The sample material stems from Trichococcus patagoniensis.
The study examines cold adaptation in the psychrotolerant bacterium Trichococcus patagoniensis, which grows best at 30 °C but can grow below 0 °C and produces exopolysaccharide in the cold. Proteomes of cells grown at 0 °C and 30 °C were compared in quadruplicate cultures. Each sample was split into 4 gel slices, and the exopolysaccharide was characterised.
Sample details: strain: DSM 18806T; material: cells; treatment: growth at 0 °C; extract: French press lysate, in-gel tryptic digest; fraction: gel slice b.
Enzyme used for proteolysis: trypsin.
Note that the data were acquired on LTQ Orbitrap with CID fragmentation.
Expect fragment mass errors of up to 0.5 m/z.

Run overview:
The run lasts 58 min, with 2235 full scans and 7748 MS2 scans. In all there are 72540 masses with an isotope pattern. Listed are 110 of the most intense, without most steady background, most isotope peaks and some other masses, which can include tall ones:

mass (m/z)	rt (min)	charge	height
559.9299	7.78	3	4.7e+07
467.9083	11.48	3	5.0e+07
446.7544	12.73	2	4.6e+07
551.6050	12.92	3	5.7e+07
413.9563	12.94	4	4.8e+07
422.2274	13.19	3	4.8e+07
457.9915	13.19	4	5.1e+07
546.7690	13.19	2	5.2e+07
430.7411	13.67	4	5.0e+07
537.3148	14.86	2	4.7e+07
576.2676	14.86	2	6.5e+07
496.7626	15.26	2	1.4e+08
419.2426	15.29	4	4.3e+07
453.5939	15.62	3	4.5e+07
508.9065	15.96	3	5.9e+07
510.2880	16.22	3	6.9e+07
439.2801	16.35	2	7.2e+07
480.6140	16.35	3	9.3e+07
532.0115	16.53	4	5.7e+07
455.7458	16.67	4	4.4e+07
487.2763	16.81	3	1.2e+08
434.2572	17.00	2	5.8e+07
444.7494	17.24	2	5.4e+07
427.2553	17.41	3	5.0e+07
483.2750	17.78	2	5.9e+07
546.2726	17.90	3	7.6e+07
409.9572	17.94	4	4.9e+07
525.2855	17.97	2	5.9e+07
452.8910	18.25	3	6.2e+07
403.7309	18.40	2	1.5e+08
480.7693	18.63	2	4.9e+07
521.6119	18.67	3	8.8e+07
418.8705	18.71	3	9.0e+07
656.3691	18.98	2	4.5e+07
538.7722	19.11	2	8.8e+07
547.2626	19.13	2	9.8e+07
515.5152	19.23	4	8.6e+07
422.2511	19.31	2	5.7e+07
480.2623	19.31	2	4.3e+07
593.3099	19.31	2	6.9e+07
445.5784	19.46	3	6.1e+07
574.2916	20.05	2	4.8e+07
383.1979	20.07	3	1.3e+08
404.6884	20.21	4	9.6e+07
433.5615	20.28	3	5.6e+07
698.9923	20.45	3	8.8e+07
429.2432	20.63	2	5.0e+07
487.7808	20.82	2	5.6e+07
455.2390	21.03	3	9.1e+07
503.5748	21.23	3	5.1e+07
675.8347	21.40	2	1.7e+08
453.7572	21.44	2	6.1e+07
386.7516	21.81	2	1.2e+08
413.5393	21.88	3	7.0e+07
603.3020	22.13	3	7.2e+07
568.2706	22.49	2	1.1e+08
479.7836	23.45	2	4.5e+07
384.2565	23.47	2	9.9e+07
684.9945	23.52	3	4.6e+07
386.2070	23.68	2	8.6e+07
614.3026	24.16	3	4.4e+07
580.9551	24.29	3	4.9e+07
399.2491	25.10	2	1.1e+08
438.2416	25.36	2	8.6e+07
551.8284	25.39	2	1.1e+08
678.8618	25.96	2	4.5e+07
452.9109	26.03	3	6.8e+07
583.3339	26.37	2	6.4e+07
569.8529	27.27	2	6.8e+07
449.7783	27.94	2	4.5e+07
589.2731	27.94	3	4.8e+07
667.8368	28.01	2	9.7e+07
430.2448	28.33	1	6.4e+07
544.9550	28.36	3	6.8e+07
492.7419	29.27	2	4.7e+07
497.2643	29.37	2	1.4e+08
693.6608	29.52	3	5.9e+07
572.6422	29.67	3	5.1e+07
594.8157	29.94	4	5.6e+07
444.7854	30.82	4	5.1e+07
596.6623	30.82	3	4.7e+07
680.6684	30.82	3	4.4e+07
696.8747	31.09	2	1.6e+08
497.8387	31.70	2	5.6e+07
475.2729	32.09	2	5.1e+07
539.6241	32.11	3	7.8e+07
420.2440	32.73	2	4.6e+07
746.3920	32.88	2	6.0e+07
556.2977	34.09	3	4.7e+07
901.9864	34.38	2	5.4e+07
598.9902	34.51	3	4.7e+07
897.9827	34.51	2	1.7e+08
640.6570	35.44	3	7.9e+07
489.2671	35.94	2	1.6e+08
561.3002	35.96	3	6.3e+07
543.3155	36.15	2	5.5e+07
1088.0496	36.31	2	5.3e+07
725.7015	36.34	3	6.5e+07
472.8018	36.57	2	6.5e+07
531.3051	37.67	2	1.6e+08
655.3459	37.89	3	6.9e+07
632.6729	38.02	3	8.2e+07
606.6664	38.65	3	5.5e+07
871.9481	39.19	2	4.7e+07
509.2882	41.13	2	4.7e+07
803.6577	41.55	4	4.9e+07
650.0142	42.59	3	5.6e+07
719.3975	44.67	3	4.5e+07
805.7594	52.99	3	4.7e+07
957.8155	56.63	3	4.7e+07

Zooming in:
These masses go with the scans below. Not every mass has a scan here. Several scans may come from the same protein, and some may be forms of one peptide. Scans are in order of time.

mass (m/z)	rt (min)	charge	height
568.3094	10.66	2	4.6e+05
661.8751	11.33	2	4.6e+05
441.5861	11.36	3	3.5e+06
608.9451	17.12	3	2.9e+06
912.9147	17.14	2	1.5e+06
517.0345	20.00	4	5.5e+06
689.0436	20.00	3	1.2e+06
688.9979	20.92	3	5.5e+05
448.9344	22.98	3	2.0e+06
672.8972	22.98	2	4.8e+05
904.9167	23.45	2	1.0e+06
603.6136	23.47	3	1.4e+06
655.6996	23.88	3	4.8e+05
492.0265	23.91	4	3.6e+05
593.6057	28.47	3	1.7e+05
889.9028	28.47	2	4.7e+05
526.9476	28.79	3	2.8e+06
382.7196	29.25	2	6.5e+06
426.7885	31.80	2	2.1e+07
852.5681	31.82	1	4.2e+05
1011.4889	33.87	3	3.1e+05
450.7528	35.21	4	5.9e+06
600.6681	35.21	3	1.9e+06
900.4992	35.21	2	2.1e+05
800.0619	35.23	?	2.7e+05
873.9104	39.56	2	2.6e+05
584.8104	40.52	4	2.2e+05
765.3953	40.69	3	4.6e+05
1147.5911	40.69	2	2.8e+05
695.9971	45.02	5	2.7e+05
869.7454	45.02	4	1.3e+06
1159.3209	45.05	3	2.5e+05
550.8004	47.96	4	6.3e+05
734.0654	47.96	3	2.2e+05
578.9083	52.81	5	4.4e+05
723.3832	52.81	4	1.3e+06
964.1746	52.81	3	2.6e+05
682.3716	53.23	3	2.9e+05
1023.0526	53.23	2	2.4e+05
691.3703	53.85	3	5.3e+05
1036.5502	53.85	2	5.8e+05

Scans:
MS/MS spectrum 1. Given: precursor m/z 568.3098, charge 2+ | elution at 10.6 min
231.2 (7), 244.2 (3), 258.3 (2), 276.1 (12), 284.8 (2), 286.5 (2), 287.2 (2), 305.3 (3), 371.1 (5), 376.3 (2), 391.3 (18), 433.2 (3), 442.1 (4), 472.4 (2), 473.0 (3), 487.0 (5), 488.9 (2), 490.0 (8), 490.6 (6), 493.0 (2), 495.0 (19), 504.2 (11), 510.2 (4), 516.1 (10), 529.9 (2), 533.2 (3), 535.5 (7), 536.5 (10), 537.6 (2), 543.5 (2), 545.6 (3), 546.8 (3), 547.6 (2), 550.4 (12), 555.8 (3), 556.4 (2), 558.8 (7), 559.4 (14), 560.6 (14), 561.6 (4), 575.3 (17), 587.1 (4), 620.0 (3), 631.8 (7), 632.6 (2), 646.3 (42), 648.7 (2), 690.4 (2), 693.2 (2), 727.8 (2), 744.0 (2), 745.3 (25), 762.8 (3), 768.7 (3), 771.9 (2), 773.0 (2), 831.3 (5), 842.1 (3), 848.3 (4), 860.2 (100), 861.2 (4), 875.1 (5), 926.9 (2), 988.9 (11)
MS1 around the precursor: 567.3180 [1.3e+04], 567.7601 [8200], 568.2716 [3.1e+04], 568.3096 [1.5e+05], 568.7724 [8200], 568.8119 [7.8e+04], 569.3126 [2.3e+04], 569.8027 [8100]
Peak labels:
305.3 → y3 +GTK
433.2 → y4 +Q
504.2 → y5 +A
575.3 → y6 +A
646.3 → y7 +A
745.3 → y8 +V
860.2 → y9 +D
495.0 → y10(2+) +K
276.1 → b2 +FK
391.3 → b3 +D
490.0 → b4 +V
831.3 → b8
287.2 → y3-H2O
473.0 → b4-NH3
559.4 → p-H2O(2+)
861.2 → y9+i
Top hit: FKDVAAAQGTK - high
Source protein: Dihydrolipoamide acetyltransferase component of pyruvate dehydrogenase complex (C8U37_101219, A0A2T5IRD0)

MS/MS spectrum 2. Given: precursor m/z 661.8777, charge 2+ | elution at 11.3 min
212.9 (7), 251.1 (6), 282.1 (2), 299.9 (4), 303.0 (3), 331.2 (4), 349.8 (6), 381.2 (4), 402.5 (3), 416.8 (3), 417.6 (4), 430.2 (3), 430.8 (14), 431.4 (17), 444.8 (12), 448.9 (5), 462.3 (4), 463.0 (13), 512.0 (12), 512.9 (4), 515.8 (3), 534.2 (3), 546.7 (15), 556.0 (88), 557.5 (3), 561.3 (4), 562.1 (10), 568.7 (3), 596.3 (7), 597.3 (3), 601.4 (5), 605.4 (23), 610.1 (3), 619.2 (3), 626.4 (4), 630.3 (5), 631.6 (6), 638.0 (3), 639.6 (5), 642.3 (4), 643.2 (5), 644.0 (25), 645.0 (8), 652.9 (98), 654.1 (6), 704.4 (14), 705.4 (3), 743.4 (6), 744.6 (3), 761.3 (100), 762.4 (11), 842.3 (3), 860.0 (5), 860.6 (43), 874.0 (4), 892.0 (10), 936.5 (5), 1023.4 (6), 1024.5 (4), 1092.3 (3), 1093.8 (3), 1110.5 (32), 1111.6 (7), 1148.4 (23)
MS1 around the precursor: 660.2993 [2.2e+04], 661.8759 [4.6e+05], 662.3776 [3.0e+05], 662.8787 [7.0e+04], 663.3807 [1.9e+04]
Peak labels:
303.0 → y2 +KR
431.4 → y3 +K
704.4 → y6 +GTD
761.3 → y7 +G
381.2 → y7(2+)
860.6 → y8 +V
430.8 → y8(2+)
1023.4 → y9 +Y
512.0 → y9(2+)
1110.5 → y10 +S
556.0 → y10(2+)
605.4 → y11(2+) +V
212.9 → b2 +IV
299.9 → b3 +S
463.0 → b4 +Y
562.1 → b5 +V
619.2 → b6 +G
892.0 → b9 +GTD
1148.4 → b11 +KK
630.3 → y5-NH3
842.3 → y8-H2O
546.7 → y10-H2O(2+)
282.1 → b3-H2O
534.2 → a5
652.9 → p-H2O(2+)
705.4 → y6+i
762.4 → y7+i
1024.5 → y9+i
1111.6 → y10+i
Top hit: IVSYVGGTDKKR - high
Source protein: DEAD-box ATP-dependent RNA helicase CshB (cshB, A0A2T5ILC8)

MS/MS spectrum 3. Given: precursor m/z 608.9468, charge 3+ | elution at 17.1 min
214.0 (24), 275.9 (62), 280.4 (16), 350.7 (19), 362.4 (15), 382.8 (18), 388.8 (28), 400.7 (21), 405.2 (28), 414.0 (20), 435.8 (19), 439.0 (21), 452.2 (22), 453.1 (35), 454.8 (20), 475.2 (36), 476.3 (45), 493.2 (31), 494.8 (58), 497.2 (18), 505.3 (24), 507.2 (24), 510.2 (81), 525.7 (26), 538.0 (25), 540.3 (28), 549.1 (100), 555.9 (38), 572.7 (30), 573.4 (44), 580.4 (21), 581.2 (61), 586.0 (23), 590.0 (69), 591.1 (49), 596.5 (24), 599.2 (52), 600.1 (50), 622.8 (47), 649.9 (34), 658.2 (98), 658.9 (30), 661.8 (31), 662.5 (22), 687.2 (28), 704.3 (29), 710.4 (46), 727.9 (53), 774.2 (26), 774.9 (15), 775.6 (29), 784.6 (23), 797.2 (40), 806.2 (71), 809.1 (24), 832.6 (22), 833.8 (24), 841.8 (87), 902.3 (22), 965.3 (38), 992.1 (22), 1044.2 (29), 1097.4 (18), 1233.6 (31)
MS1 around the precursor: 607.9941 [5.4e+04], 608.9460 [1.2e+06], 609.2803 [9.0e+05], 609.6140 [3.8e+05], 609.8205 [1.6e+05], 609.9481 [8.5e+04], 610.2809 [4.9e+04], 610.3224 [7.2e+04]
Peak labels:
275.9 → y2 +TR
476.3 → y4 +AE
809.1 → y7 +M(+15.99)GE
1097.4 → y10 +SSN
549.1 → y10(2+)
622.8 → y11(2+) +F
658.2 → y12(2+) +A
806.2 → y15(2+) +PAQ
841.8 → y16(2+) +A
214.0 → b3 +AAA
510.2 → b6 +PAQ
581.2 → b7 +A
902.3 → b10 +FSS
452.2 → b10(2+)
775.6 → b16(2+)
540.3 → y10-H2O(2+)
573.4 → b12-H2O(2+)
405.2 → y3 or y7(2+)
Top hit: AAAPAQAFSSNM(+15.99)GEAETR - high
Source protein: Dihydrolipoamide acetyltransferase component of pyruvate dehydrogenase complex (C8U37_101219, A0A2T5IRD0)

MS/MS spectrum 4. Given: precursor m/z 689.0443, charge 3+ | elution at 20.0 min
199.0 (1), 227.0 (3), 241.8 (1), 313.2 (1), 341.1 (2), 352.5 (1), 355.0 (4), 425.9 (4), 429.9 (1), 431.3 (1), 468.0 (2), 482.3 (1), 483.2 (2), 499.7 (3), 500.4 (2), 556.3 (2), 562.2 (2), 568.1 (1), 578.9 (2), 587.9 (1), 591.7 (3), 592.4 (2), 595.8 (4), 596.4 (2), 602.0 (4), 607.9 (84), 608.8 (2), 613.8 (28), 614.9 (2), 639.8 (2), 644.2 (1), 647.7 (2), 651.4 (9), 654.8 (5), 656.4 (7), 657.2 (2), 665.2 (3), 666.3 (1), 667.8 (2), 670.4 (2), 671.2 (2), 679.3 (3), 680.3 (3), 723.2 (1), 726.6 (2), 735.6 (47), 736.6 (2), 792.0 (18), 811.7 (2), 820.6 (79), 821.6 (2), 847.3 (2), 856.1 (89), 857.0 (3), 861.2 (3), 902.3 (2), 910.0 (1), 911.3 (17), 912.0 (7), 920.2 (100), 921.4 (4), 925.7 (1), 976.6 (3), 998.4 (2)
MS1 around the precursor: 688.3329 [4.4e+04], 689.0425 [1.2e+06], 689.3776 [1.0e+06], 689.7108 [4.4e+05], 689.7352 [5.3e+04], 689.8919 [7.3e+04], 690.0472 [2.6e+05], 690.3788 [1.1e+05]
Peak labels:
861.2 → y8
499.7 → y9(2+) +H
591.7 → y11(2+) +AI
656.4 → y12(2+) +E
735.6 → y14(2+) +SA
792.0 → y15(2+) +L
820.6 → y16(2+) +G
856.1 → y17(2+) +A
920.2 → y18(2+) +Q
613.8 → y18(3+)
976.6 → y19(2+) +L
651.4 → y19(3+)
227.0 → b2 +LL
355.0 → b3 +Q
425.9 → b4 +A
665.2 → b7-H2O
679.3 → b14-H2O(2+)
911.3 → y18-NH3(2+) or y18-H2O(2+)
666.3 → b7-H2O+i
Top hit: LLQAGLSAEAIHGNKSQTAR - high
Source protein: ATP-dependent RNA helicase CshA (C8U37_11537, A0A2T5IGJ4)

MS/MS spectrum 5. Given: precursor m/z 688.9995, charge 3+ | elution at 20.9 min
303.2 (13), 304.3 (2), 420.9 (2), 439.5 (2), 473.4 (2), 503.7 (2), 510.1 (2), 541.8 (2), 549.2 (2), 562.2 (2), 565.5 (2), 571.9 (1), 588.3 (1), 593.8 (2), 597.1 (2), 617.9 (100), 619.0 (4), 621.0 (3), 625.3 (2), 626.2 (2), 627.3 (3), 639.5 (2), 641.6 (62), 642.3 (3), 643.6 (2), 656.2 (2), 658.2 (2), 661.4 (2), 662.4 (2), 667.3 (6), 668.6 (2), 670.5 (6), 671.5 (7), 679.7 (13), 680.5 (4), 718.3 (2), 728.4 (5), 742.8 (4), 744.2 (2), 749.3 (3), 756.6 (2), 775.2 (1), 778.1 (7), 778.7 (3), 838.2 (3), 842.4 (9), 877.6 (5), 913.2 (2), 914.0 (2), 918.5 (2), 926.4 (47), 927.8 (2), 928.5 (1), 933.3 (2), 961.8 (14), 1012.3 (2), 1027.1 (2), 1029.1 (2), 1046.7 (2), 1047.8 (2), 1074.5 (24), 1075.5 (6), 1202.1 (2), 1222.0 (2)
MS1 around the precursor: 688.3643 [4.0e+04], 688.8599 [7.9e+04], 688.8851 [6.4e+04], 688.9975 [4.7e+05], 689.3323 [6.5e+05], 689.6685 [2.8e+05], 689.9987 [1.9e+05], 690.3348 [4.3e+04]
Against scan 3, this peptide measures about 240.16 Da heavier. Shifted by that mass, divided by the ion's charge: that scan's y11(2+) to 742.8 (y13(2+) here), y15(2+) to 926.4 (y17(2+) here), y16(2+) to 961.8 (y18(2+) here).
Peak labels:
918.5 → y8
742.8 → y13(2+)
842.4 → y15(2+) +QA
926.4 → y17(2+) +PA
617.9 → y17(3+)
961.8 → y18(2+) +A
641.6 → y18(3+)
728.4 → b8
667.3 → b14(2+)
658.2 → b14-H2O(2+)
Top hit: AAAPAQAFSSNMGEAETRQK - high
Source protein: Dihydrolipoamide acetyltransferase component of pyruvate dehydrogenase complex (C8U37_101219, A0A2T5IRD0)

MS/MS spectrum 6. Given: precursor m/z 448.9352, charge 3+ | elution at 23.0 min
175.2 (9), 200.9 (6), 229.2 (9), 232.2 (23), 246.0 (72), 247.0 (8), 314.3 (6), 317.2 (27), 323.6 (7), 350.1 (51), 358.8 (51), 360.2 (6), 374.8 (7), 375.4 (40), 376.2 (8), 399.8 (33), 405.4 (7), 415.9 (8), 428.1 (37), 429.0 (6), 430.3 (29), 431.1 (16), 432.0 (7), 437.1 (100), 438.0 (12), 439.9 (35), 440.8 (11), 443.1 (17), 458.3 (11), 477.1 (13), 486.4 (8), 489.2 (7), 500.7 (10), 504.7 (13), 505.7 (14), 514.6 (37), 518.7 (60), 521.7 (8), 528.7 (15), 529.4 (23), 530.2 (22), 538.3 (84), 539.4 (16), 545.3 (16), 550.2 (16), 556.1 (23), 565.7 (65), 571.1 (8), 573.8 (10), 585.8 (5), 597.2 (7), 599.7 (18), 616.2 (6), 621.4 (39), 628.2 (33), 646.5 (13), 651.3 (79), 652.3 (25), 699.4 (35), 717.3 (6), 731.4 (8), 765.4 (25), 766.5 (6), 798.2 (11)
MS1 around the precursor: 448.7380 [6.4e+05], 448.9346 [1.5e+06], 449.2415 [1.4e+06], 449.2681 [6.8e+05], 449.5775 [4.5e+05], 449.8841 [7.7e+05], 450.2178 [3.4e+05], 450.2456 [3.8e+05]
Peak labels:
175.2 → y1 +R
430.3 → y4 +IAA
545.3 → y5 +D
646.5 → y6 +T
323.6 → y6(2+)
717.3 → y7 +A
529.4 → b5
699.4 → b7 +VA
458.3 → b9(2+) +TD
585.8 → b12(2+) +IAA
317.2 → y3 or b3
505.7 → b10-H2O(2+) or y10-H2O(2+)
514.6 → y10(2+) or b10(2+)
443.1 → p-H2O(3+)
Top hit: KTSVLVATDIAAR - high
Source protein: ATP-dependent RNA helicase CshA (C8U37_11537, A0A2T5IGJ4)

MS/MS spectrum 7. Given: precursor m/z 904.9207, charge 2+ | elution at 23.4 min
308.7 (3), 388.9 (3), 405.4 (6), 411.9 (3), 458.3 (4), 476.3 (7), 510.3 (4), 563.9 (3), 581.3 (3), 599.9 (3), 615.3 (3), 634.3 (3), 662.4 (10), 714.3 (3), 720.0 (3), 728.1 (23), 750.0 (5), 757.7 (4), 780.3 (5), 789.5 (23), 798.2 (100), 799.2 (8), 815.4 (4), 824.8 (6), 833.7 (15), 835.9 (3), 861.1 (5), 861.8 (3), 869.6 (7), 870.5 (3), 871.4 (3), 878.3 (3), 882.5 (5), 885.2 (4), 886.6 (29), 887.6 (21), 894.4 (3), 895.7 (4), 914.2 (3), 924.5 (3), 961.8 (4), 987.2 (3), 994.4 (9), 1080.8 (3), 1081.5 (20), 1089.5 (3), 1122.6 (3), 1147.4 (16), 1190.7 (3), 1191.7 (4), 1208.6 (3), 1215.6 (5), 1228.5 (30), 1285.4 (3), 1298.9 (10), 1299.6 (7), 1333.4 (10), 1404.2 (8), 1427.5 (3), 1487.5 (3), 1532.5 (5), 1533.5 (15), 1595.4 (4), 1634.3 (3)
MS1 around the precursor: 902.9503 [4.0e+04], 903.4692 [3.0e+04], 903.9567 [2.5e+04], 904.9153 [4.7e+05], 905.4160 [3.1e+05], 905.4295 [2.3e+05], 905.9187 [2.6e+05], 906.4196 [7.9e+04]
Compared with scan 3, the neutral mass is about 15.99 Da lighter. The peaks in common include that scan's b6, b7 and y4. Moved by the same mass, divided by the ion's charge: scan 3's y10 to 1081.5, y15(2+) to 798.2, y16(2+) to 833.7.
Peak labels:
476.3 → y4
662.4 → y6 +GE
994.4 → y9 +SNM
1081.5 → y10 +S
1228.5 → y11 +F
1299.6 → y12 +A
714.3 → y13(2+) +Q
750.0 → y14(2+) +A
798.2 → y15(2+) +P
833.7 → y16(2+) +A
869.6 → y17(2+) +A
510.3 → b6
581.3 → b7 +A
728.1 → b8 +F
815.4 → b9 +S
1147.4 → b12 +SNM
1333.4 → b14 +GE
1533.5 → b16 +AE
458.3 → y4-H2O
789.5 → y15-H2O(2+)
Top hit: AAAPAQAFSSNMGEAETR - high
Source protein: Dihydrolipoamide acetyltransferase component of pyruvate dehydrogenase complex (C8U37_101219, A0A2T5IRD0)

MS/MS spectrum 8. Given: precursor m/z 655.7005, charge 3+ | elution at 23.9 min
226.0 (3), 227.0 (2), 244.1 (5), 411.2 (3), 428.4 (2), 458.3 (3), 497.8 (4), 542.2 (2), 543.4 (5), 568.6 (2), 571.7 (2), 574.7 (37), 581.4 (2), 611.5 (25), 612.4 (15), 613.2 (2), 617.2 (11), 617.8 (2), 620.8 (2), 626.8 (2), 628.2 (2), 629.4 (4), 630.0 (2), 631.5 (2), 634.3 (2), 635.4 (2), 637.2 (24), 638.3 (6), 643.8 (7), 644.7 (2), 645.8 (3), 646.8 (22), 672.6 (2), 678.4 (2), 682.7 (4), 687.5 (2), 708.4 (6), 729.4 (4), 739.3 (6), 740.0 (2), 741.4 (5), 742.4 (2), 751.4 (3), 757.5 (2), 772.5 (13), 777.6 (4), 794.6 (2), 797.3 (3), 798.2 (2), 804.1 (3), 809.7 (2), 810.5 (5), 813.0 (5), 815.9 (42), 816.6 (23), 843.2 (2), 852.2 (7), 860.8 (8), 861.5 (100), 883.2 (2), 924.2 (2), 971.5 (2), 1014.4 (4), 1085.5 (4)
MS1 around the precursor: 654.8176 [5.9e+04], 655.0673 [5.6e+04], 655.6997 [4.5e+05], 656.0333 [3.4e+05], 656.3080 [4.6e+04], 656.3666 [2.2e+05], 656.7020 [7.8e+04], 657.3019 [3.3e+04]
Peak labels:
637.2 → y6
708.4 → y7 +A
497.8 → y10(2+) +GTK
739.3 → y14(2+)
813.0 → y15(2+) +F
971.5 → b8
629.4 → b11(2+) +GTK
611.5 → y17-H2O(3+)
574.7 → y16(3+) or b16(3+)
617.2 → y12-H2O(2+) or y17(3+)
861.5 → y16(2+) or b16(2+)
638.3 → y6+i
Top hit: DQPFLLKEGTKAPAPQPK - high
Source protein: ATP-dependent RNA helicase CshA (C8U37_11537, A0A2T5IGJ4)

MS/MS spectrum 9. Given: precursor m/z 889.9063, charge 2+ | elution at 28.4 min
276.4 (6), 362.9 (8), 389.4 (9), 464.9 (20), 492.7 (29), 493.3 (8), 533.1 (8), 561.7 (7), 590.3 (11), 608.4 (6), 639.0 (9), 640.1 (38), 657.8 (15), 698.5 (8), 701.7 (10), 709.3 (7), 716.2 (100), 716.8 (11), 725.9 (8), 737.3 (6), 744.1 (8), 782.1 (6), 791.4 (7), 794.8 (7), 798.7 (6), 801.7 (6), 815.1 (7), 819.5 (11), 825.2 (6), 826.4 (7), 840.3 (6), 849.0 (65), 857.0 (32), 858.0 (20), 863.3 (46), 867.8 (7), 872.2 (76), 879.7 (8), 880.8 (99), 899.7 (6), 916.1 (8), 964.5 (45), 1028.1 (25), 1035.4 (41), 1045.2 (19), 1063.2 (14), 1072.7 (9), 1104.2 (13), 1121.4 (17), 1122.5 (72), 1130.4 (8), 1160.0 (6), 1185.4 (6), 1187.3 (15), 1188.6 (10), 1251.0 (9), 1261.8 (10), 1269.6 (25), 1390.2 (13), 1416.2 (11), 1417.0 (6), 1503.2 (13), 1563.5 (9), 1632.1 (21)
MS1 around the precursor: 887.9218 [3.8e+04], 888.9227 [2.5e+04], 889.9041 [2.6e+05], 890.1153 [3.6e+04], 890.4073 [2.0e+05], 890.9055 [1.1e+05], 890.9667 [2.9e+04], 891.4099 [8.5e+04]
Peak labels:
716.2 → y6
863.3 → y7 +M(+15.99)
964.5 → y8 +T
1035.4 → y9 +A
1122.5 → y10 +S
561.7 → y10(2+)
1269.6 → y11 +F
1563.5 → y13 +M(+15.99)F
782.1 → y13(2+)
362.9 → b3 +QSM(+15.99)
744.1 → b6 +FFS
815.1 → b7 +A
916.1 → b8 +T
1063.2 → b9 +M(+15.99)
1390.2 → b12 +PTE
1104.2 → y10-H2O
639.0 → b5-H2O
640.1 → b5-NH3
1045.2 → b9-H2O
880.8 → p-H2O(2+)
Top hit: QSM(+15.99)FFSATM(+15.99)PTEIEK - high
Source protein: ATP-dependent RNA helicase CshA (C8U37_11537, A0A2T5IGJ4)

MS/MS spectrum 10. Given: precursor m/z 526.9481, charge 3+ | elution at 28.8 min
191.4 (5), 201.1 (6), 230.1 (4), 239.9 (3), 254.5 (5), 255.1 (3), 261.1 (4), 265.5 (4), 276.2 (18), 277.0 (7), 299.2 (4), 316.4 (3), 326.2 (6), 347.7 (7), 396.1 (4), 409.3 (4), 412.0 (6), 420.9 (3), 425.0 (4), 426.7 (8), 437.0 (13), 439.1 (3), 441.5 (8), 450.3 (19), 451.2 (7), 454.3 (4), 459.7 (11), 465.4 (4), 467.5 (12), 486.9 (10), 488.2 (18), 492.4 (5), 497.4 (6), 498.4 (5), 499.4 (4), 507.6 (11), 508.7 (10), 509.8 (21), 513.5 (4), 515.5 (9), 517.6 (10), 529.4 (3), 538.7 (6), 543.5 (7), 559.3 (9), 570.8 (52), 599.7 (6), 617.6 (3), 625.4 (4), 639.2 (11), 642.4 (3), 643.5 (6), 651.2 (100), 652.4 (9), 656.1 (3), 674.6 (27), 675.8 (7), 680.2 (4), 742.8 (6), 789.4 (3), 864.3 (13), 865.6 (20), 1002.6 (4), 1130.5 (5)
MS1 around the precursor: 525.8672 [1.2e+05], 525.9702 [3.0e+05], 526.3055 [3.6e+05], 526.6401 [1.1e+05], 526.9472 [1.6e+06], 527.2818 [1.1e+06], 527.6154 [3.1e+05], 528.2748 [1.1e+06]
Peak labels: none made
Top hit: unknown

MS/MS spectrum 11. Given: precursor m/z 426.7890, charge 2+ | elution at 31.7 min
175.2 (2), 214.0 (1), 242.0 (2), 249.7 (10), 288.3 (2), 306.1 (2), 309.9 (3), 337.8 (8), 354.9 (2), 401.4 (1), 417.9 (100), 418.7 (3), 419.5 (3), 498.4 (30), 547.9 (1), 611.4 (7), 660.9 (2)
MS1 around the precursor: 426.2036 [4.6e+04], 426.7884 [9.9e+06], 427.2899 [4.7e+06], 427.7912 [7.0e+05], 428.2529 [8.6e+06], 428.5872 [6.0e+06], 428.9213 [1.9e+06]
Peak labels:
288.3 → y2 +IR
498.4 → y4 +PI
249.7 → y4(2+)
611.4 → y5 +I
242.0 → b2 +QI
417.9 → p-H2O(2+)
Top hit: QIIPIIR - high
Source protein: DEAD-box ATP-dependent RNA helicase CshB (cshB, A0A2T5ILC8)

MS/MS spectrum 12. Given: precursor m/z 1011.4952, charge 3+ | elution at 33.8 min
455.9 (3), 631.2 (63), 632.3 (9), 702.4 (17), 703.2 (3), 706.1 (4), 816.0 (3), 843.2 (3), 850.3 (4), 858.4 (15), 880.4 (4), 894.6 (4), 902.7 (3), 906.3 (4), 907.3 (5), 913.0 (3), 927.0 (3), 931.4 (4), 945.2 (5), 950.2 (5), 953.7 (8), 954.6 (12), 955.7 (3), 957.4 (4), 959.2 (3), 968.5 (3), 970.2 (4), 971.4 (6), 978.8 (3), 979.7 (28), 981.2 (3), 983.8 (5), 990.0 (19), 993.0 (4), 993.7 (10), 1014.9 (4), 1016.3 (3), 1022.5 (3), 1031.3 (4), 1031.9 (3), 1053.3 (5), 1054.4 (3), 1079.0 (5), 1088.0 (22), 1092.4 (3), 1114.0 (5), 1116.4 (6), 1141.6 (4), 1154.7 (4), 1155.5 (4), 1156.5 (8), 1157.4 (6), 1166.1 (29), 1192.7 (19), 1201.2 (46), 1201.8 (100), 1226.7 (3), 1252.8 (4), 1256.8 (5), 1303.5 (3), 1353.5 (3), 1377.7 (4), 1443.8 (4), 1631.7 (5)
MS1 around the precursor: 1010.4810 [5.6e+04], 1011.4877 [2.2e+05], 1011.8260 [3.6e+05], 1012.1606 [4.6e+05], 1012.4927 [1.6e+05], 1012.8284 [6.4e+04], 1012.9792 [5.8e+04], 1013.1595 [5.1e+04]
Peak labels:
631.2 → y5
702.4 → y6 +A
858.4 → y8 +GV
971.4 → y9 +I
1141.6 → y11 +GL
1303.5 → y24(2+)
1088.0 → b20(2+)
1116.4 → b21(2+) +G
1166.1 → b22(2+) +V
1201.8 → b23(2+) +A
954.6 → y9-NH3
1192.7 → b23-H2O(2+)
632.3 → y5+i
703.2 → y6+i
955.7 → y9-NH3+i
Top hit: DVLVTPDTKTDEQGNDYGLIGVAPPM(+15.99)DR - fairly high
Source protein: Zinc metalloprotease (C8U37_1099, A0A2T5IK96)

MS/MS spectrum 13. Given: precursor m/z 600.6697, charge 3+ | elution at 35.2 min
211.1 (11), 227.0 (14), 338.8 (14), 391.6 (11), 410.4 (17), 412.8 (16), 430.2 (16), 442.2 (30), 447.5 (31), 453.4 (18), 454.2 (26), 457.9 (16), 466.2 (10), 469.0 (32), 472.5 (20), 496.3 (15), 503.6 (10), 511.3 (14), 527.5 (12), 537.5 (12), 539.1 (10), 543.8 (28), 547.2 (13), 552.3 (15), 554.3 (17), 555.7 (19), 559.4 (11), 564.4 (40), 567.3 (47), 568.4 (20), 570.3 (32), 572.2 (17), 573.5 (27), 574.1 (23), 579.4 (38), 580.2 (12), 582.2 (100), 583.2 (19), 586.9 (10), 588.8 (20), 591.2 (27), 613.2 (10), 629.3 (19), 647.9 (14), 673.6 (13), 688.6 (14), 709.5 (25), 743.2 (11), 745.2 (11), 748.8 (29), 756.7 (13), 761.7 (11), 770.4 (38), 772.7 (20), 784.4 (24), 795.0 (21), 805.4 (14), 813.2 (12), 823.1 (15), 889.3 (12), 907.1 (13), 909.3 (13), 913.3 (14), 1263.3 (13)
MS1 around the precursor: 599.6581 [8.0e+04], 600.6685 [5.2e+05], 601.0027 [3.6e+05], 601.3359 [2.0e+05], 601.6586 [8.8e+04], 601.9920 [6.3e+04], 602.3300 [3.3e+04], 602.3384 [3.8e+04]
Peak labels:
447.5 → y7(2+)
770.4 → y12(2+)
454.2 → b7(2+)
Top hit: M(+15.99)LFKELELNQHLLR - fairly high
Source protein: ATP-dependent RNA helicase CshA (C8U37_11537, A0A2T5IGJ4)

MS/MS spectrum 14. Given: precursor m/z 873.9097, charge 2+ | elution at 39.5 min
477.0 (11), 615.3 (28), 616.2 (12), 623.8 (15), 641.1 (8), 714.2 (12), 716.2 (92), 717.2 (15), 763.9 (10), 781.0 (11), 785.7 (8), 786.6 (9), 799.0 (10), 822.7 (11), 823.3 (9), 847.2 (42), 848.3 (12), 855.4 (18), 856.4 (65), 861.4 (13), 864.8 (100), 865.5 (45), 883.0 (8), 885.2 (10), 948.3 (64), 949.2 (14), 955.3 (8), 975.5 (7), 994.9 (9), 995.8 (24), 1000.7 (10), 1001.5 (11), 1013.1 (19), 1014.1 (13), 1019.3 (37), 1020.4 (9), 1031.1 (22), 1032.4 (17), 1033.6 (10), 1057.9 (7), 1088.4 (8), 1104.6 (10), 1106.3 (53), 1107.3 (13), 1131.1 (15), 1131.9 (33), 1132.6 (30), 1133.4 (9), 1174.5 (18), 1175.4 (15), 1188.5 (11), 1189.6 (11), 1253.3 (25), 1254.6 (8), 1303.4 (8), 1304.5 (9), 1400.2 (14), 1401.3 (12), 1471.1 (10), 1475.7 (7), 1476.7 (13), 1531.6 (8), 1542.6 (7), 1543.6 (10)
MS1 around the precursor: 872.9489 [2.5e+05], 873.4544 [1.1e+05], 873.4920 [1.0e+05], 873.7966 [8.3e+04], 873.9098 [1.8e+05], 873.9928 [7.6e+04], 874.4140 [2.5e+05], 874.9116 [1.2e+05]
Against scan 9, the neutral mass is about 31.99 Da lighter. Recurring here: scan 9's y6. Moved by the same mass: scan 9's b9 to 1031.1, y13 to 1531.6.
Peak labels:
716.2 → y6
847.2 → y7 +M
948.3 → y8 +T
1019.3 → y9 +A
1106.3 → y10 +S
1253.3 → y11 +F
1531.6 → y13 +MF
641.1 → b5
1031.1 → b9
1088.4 → y10-H2O
477.0 → b4-NH3
1013.1 → b9-H2O
864.8 → p-H2O(2+)
717.2 → y6+i
848.3 → y7+i
949.2 → y8+i
1014.1 → b9-H2O+i
1020.4 → y9+i
1107.3 → y10+i
Top hit: QSMFFSATMPTEIEK - high
Source protein: ATP-dependent RNA helicase CshA (C8U37_11537, A0A2T5IGJ4)

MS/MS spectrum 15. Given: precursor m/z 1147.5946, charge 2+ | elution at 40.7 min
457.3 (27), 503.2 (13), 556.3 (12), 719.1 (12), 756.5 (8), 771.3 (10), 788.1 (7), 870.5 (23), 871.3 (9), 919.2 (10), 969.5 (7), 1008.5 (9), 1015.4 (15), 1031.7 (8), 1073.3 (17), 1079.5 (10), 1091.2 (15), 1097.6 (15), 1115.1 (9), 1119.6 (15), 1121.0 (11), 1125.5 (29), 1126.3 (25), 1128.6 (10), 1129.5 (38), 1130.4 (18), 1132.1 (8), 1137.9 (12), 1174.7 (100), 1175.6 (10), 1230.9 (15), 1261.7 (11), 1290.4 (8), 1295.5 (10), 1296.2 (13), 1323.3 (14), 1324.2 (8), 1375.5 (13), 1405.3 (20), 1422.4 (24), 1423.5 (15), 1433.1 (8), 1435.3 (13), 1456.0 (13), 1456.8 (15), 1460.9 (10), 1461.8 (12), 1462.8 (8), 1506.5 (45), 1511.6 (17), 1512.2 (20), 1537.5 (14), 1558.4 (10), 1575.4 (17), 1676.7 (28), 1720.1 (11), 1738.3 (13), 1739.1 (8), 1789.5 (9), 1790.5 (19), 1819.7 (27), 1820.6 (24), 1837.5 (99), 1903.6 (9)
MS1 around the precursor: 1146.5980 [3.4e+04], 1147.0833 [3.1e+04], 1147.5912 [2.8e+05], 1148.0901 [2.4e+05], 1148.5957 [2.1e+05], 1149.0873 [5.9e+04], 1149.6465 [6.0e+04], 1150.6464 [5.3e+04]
Peak labels:
457.3 → y4
556.3 → y5 +V
719.1 → y6 +Y
1435.3 → y13
1506.5 → y14 +A
1676.7 → y16 +GI
1789.5 → y17 +I
1903.6 → y18 +N
788.1 → b7
1405.3 → b13
1575.4 → b15 +GL
1837.5 → b17 +YV
771.3 → b7-NH3
1558.4 → b15-NH3
1819.7 → b17-H2O
1820.6 → b17-H2O+i
Top hit: NYINIGIATDTDNGLYVPNVK - high
Source protein: Dihydrolipoamide acetyltransferase component of pyruvate dehydrogenase complex (C8U37_101219, A0A2T5IRD0)

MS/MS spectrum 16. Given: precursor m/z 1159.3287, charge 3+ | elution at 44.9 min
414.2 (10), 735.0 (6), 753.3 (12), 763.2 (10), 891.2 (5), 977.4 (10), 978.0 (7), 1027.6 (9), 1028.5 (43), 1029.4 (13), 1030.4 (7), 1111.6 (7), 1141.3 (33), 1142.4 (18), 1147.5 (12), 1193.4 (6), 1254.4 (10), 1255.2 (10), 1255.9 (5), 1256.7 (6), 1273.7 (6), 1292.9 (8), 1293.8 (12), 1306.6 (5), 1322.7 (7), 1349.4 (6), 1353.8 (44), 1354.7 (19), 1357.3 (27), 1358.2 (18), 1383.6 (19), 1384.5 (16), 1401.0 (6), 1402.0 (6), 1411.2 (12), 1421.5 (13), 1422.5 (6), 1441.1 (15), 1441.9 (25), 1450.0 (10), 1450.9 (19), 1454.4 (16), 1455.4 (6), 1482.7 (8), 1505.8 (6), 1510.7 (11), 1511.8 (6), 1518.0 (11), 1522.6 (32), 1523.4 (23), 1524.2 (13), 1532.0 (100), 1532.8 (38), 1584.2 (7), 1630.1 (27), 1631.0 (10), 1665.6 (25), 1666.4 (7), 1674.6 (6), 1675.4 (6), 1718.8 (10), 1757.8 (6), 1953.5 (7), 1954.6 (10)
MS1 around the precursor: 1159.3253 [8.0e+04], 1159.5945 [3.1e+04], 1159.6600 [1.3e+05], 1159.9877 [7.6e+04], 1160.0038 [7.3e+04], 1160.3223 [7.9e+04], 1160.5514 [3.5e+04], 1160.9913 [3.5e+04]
Peak labels:
414.2 → y4
763.2 → y7 +SVY
891.2 → y8 +Q
1141.3 → y10 +IH
1254.4 → y11 +I
1383.6 → y12 +E
1482.7 → y13 +V
1757.8 → y16 +SST
977.4 → y18(2+) +PV
1353.8 → y25(2+)
1411.2 → y26(2+) +N
1454.4 → y27(2+) +S
1510.7 → y28(2+) +L
1193.4 → b12
1322.7 → b13 +E
1421.5 → b14 +V
1522.6 → b15 +T
1718.8 → b17 +PV
1111.6 → b22(2+)
1292.9 → b25(2+) +IIH
1357.3 → b26(2+) +Q
1401.0 → b27(2+) +S
1450.0 → b28(2+) +V
1532.0 → b29(2+) +Y
1630.1 → b31(2+) +PV
1665.6 → b32(2+) +A
753.3 → b8-NH3
1505.8 → b15-NH3
1441.1 → b28-H2O(2+)
1028.5 → y9 or y19(2+)
1142.4 → y10+i
1384.5 → y12+i
1422.5 → b14+i
1523.4 → b15+i
Top hit: LAGTILSNPVKVEVTPVSSTVEIIHQSVYPVAK - high
Source protein: ATP-dependent RNA helicase CshA (C8U37_11537, A0A2T5IGJ4)

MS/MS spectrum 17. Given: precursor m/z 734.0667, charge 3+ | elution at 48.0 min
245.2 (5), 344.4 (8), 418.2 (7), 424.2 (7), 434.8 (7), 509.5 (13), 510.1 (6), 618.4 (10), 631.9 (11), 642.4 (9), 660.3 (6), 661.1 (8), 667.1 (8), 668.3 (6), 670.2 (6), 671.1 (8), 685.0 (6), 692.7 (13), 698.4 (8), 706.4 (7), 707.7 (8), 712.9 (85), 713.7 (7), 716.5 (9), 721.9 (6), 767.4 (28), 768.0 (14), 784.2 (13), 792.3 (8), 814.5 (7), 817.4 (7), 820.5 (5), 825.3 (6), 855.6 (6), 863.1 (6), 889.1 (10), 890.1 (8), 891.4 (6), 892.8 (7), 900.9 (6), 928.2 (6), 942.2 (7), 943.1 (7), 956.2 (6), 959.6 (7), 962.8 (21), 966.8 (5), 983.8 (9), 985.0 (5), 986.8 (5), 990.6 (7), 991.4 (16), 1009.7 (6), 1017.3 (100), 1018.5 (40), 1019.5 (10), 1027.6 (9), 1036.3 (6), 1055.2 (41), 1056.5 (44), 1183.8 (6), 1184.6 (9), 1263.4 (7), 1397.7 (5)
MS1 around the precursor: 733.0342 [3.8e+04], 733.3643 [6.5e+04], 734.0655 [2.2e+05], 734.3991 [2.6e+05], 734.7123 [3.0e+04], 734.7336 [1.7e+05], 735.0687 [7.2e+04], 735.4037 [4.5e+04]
Peak labels:
418.2 → y4
660.3 → y6 +LE
1017.3 → y9 +PFL
509.5 → y9(2+)
767.4 → y13(2+)
889.1 → y15(2+) +KD
962.8 → y16(2+) +F
667.1 → b5
942.2 → b7 +FQ
1055.2 → b8 +L
618.4 → b15(3+)
983.8 → b16(2+) +I
1027.6 → b17(2+) +S
1263.4 → b10-NH3
642.4 → y6-H2O or y16(3+)
1018.5 → y9+i
Top hit: M(+15.99)EFKDFQLKPFLLEAISK - high
Source protein: DEAD-box ATP-dependent RNA helicase CshB (cshB, A0A2T5ILC8)

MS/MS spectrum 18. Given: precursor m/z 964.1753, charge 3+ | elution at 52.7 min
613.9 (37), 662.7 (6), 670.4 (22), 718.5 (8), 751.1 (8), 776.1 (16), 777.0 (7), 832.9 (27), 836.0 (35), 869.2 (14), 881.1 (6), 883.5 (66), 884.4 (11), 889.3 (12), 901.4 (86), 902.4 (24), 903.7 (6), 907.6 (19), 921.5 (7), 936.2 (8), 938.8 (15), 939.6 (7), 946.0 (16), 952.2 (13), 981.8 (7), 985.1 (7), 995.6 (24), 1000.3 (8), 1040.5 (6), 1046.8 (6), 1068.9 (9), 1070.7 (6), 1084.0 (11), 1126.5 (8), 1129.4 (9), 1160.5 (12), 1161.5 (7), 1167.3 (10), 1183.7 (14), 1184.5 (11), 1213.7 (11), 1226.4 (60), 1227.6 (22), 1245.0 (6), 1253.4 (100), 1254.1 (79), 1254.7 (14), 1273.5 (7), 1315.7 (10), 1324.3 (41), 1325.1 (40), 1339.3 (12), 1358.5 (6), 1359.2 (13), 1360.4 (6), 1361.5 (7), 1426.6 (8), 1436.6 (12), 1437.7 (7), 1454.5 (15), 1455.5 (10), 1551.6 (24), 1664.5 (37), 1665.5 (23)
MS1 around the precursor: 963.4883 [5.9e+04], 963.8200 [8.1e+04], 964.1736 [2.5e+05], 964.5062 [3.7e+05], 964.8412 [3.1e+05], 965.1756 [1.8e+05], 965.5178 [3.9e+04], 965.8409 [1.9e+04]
Peak labels:
901.4 → y7
1000.3 → y8 +V
1129.4 → y9 +E
1226.4 → y10 +P
613.9 → y10(2+)
1339.3 → y11 +L
670.4 → y11(2+)
1454.5 → y12 +D
1040.5 → y17(2+)
1084.0 → y18(2+) +S
1253.4 → y21(2+) +PEL
836.0 → y21(3+)
869.2 → y22(3+) +V
907.6 → y23(3+) +D
1160.5 → b11
1273.5 → b12 +L
1436.6 → b13 +Y
1551.6 → b14 +D
776.1 → b14(2+)
1664.5 → b15 +L
832.9 → b15(2+)
946.0 → b17(2+) +PE
995.6 → b18(2+) +V
1358.5 → b24(2+)
902.4 → y7+i
1161.5 → b11+i
1227.6 → y10+i
1437.7 → b13+i
1455.5 → y12+i
1665.5 → b15+i
Top hit: GIDVPELSHVILYDLPEVPETYVHR - high
Source protein: ATP-dependent RNA helicase CshA (C8U37_11537, A0A2T5IGJ4)

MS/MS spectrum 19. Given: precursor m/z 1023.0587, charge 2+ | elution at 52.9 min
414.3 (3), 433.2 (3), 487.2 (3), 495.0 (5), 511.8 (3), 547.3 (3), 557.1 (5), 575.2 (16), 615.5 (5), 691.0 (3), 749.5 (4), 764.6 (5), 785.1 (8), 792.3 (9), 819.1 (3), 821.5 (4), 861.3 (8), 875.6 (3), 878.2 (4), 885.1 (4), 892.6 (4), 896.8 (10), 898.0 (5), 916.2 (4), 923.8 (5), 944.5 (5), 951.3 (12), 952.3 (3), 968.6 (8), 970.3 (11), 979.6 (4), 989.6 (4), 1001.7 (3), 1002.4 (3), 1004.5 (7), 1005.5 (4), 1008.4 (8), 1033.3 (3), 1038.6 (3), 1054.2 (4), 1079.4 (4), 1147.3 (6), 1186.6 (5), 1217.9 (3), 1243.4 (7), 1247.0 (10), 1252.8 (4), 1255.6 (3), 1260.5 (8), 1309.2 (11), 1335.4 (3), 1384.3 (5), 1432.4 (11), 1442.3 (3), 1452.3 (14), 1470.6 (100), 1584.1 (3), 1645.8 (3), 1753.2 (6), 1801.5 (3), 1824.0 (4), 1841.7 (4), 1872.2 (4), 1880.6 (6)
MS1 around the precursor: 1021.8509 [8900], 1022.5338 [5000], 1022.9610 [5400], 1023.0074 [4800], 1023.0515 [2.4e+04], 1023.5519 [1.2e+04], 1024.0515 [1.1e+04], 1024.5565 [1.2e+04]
Peak labels:
433.2 → y5
691.0 → y7 +EE
792.3 → y8 +T
1147.3 → y11 +QNL
1260.5 → y12 +L
1470.6 → y14 +PI
575.2 → b6
785.1 → b8 +PI
1841.7 → b18
1243.4 → y12-NH3
557.1 → b6-H2O
1008.4 → b10-H2O
1824.0 → b18-H2O
547.3 → a6
Top hit: TAAFALPILQNLTEEGTAGK - fairly high
Source protein: ATP-dependent RNA helicase CshA (C8U37_11537, A0A2T5IGJ4)

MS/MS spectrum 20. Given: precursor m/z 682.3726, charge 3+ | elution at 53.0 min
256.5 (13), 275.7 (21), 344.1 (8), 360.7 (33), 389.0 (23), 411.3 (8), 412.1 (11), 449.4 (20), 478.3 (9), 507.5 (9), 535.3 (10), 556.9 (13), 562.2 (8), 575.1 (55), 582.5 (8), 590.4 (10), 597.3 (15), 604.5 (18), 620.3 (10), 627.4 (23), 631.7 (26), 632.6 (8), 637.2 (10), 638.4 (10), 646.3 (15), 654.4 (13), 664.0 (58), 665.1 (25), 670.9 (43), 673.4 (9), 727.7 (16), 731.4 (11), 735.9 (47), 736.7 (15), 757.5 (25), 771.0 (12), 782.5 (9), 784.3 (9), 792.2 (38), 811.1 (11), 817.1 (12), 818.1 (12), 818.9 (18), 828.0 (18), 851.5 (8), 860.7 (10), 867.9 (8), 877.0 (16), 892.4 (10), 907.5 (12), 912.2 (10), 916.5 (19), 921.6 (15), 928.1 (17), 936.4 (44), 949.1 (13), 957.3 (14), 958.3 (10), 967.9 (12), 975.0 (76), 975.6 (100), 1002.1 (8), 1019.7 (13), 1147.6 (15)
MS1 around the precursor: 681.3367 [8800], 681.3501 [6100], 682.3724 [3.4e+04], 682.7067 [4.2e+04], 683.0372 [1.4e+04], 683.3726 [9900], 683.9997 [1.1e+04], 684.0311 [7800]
Same neutral mass as scan 19, in a different charge state and at about the same time. Recurring here: that scan's b6, y8 and y11.
Peak labels:
562.2 → y6
792.2 → y8 +TE
1147.6 → y11 +QNL
735.9 → y14(2+) +PIL
828.0 → y16(2+) +AL
575.1 → b6
627.4 → b12(2+)
921.6 → b18(2+)
673.4 → y7-H2O
654.4 → b7-H2O
Top hit: TAAFALPILQNLTEEGTAGK - fairly high
Source protein: ATP-dependent RNA helicase CshA (C8U37_11537, A0A2T5IGJ4)

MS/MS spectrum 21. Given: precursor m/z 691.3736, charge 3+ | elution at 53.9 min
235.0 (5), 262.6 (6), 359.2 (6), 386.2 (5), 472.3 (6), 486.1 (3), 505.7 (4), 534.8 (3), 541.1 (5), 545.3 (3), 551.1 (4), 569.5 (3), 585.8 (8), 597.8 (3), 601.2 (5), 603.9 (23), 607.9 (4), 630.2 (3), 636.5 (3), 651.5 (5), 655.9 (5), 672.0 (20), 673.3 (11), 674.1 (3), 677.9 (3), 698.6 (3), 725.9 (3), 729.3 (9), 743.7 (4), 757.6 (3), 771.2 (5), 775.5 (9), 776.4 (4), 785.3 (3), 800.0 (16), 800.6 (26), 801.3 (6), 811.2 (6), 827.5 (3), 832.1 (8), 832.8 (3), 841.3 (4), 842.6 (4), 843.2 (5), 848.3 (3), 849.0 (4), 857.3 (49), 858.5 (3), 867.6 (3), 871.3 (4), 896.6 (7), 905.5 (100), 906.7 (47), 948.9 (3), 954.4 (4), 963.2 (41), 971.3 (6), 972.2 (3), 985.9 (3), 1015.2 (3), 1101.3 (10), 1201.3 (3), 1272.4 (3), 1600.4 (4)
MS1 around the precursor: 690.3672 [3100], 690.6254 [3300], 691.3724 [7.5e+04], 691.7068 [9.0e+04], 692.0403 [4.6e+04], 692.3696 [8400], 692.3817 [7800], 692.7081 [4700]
Peak labels:
359.2 → y3 +VLK
472.3 → y4 +I
729.3 → y6 +QE
871.3 → y8 +AA
1101.3 → y10 +DD
551.1 → y10(2+)
607.9 → y11(2+) +I
743.7 → y14(2+) +NAS
905.5 → y17(2+) +PIL
771.2 → b7
971.3 → b9 +SI
486.1 → b9(2+)
1201.3 → b11 +DD
1272.4 → b12 +A
672.0 → b13(2+) +A
1600.4 → b15 +QE
963.2 → b18(2+) +IVL
841.3 → b8-NH3
235.0 → a2
800.0 → y15(2+) or y7
857.3 → b16(2+) or y16(2+)
972.2 → b9+i
Top hit: DFPILNASIDDAAQEIVLK - high
Source protein: Dihydrolipoamide acetyltransferase component of pyruvate dehydrogenase complex (C8U37_101219, A0A2T5IRD0)

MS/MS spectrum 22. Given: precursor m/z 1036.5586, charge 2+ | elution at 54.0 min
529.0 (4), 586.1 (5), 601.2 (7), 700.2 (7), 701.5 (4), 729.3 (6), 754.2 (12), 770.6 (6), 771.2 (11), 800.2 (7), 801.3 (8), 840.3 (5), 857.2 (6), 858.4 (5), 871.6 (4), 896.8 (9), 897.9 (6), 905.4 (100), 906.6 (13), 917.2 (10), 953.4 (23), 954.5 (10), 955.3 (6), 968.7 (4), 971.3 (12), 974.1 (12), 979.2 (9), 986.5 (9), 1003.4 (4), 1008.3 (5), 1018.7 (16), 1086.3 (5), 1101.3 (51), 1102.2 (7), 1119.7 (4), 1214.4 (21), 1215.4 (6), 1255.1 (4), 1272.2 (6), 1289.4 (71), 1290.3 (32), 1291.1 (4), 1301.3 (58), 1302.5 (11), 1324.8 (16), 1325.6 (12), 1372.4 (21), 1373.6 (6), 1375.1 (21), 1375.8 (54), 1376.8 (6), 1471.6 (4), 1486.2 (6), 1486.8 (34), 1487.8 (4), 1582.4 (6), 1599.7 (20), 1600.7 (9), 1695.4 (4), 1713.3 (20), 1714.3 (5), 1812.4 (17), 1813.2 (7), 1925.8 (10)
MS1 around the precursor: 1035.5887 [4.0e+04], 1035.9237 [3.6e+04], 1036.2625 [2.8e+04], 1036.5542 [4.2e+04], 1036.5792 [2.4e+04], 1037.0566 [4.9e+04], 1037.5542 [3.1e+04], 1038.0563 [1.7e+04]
The same neutral mass as scan 21, at another charge and at about the same time. Recurring here: scan 21's b7, b9, y6, y10 and y17(2+).
Peak labels:
601.2 → y5
729.3 → y6 +Q
986.5 → y9 +DAA
1101.3 → y10 +D
1214.4 → y11 +I
1301.3 → y12 +S
1372.4 → y13 +A
1486.8 → y14 +N
1599.7 → y15 +L
905.4 → y17(2+) +PI
979.2 → y18(2+) +F
586.1 → b5
700.2 → b6 +N
771.2 → b7 +A
971.3 → b9 +SI
1086.3 → b10 +D
1471.6 → b14
1925.8 → b18
754.2 → b7-NH3
840.3 → b8-H2O
953.4 → b9-H2O
954.5 → b9-H2O+i
1102.2 → y10+i
1215.4 → y11+i
1302.5 → y12+i
1373.6 → y13+i
1487.8 → y14+i
1600.7 → y15+i
Top hit: DFPILNASIDDAAQEIVLK - high
Source protein: Dihydrolipoamide acetyltransferase component of pyruvate dehydrogenase complex (C8U37_101219, A0A2T5IRD0)

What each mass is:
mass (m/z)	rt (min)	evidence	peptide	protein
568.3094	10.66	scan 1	FKDVAAAQGTK	Dihydrolipoamide acetyltransferase component of pyruvate dehydrogenase complex (A0A2T5IRD0)
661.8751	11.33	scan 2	IVSYVGGTDKKR	cshB
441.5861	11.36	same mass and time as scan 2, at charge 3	IVSYVGGTDKKR	cshB
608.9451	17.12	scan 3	AAAPAQAFSSNM(+15.99)GEAETR	Dihydrolipoamide acetyltransferase component of pyruvate dehydrogenase complex (A0A2T5IRD0)
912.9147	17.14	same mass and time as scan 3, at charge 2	AAAPAQAFSSNM(+15.99)GEAETR	Dihydrolipoamide acetyltransferase component of pyruvate dehydrogenase complex (A0A2T5IRD0)
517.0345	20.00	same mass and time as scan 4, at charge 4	LLQAGLSAEAIHGNKSQTAR	ATP-dependent RNA helicase CshA (A0A2T5IGJ4)
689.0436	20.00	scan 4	LLQAGLSAEAIHGNKSQTAR	ATP-dependent RNA helicase CshA (A0A2T5IGJ4)
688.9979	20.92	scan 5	AAAPAQAFSSNMGEAETRQK	Dihydrolipoamide acetyltransferase component of pyruvate dehydrogenase complex (A0A2T5IRD0)
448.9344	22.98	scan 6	KTSVLVATDIAAR	ATP-dependent RNA helicase CshA (A0A2T5IGJ4)
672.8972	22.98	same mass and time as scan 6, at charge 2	KTSVLVATDIAAR	ATP-dependent RNA helicase CshA (A0A2T5IGJ4)
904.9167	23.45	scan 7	AAAPAQAFSSNMGEAETR	Dihydrolipoamide acetyltransferase component of pyruvate dehydrogenase complex (A0A2T5IRD0)
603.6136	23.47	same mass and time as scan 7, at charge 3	AAAPAQAFSSNMGEAETR	Dihydrolipoamide acetyltransferase component of pyruvate dehydrogenase complex (A0A2T5IRD0)
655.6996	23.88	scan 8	DQPFLLKEGTKAPAPQPK	ATP-dependent RNA helicase CshA (A0A2T5IGJ4)
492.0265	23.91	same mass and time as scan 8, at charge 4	DQPFLLKEGTKAPAPQPK	ATP-dependent RNA helicase CshA (A0A2T5IGJ4)
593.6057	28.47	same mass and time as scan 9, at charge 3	QSM(+15.99)FFSATM(+15.99)PTEIEK	ATP-dependent RNA helicase CshA (A0A2T5IGJ4)
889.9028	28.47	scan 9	QSM(+15.99)FFSATM(+15.99)PTEIEK	ATP-dependent RNA helicase CshA (A0A2T5IGJ4)
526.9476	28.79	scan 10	unassigned	-
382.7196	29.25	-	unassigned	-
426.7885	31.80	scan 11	QIIPIIR	cshB
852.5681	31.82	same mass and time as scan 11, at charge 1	QIIPIIR	cshB
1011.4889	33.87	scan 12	DVLVTPDTKTDEQGNDYGLIGVAPPM(+15.99)DR	Zinc metalloprotease (A0A2T5IK96)
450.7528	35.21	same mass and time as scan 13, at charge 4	M(+15.99)LFKELELNQHLLR	ATP-dependent RNA helicase CshA (A0A2T5IGJ4)
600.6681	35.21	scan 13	M(+15.99)LFKELELNQHLLR	ATP-dependent RNA helicase CshA (A0A2T5IGJ4)
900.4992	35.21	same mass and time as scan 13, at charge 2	M(+15.99)LFKELELNQHLLR	ATP-dependent RNA helicase CshA (A0A2T5IGJ4)
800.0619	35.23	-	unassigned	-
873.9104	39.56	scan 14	QSMFFSATMPTEIEK	ATP-dependent RNA helicase CshA (A0A2T5IGJ4)
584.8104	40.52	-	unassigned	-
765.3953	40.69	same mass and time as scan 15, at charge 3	NYINIGIATDTDNGLYVPNVK	Dihydrolipoamide acetyltransferase component of pyruvate dehydrogenase complex (A0A2T5IRD0)
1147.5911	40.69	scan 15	NYINIGIATDTDNGLYVPNVK	Dihydrolipoamide acetyltransferase component of pyruvate dehydrogenase complex (A0A2T5IRD0)
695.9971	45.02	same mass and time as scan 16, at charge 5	LAGTILSNPVKVEVTPVSSTVEIIHQSVYPVAK	ATP-dependent RNA helicase CshA (A0A2T5IGJ4)
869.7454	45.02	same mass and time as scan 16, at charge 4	LAGTILSNPVKVEVTPVSSTVEIIHQSVYPVAK	ATP-dependent RNA helicase CshA (A0A2T5IGJ4)
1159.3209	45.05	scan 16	LAGTILSNPVKVEVTPVSSTVEIIHQSVYPVAK	ATP-dependent RNA helicase CshA (A0A2T5IGJ4)
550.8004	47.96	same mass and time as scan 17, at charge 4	M(+15.99)EFKDFQLKPFLLEAISK	cshB
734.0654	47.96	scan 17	M(+15.99)EFKDFQLKPFLLEAISK	cshB
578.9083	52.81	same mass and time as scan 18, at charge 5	GIDVPELSHVILYDLPEVPETYVHR	ATP-dependent RNA helicase CshA (A0A2T5IGJ4)
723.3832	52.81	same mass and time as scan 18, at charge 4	GIDVPELSHVILYDLPEVPETYVHR	ATP-dependent RNA helicase CshA (A0A2T5IGJ4)
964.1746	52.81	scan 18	GIDVPELSHVILYDLPEVPETYVHR	ATP-dependent RNA helicase CshA (A0A2T5IGJ4)
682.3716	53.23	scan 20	TAAFALPILQNLTEEGTAGK	ATP-dependent RNA helicase CshA (A0A2T5IGJ4)
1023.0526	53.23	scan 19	TAAFALPILQNLTEEGTAGK	ATP-dependent RNA helicase CshA (A0A2T5IGJ4)
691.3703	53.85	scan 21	DFPILNASIDDAAQEIVLK	Dihydrolipoamide acetyltransferase component of pyruvate dehydrogenase complex (A0A2T5IRD0)
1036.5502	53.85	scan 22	DFPILNASIDDAAQEIVLK	Dihydrolipoamide acetyltransferase component of pyruvate dehydrogenase complex (A0A2T5IRD0)

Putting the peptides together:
- Scans 1, 3, 5, 7, 15, 21 and 22: 5 peptides of Dihydrolipoamide acetyltransferase component of pyruvate dehydrogenase complex (C8U37_101219, A0A2T5IRD0). These scans cover residues 301-320, 360-370 and 387-426 of its 547 residues.
- Scans 2, 11 and 17: 3 peptides of DEAD-box ATP-dependent RNA helicase CshB (cshB, A0A2T5ILC8). These scans cover residues 1-18, 30-36 and 102-113 of its 438 residues.
- Scans 4, 6, 8, 9, 13, 14, 16, 18, 19 and 20: 8 peptides of ATP-dependent RNA helicase CshA (C8U37_11537, A0A2T5IGJ4). These scans cover residues 1-14, 52-71, 180-227, 263-282, 293-330 and 371-388 of its 427 residues.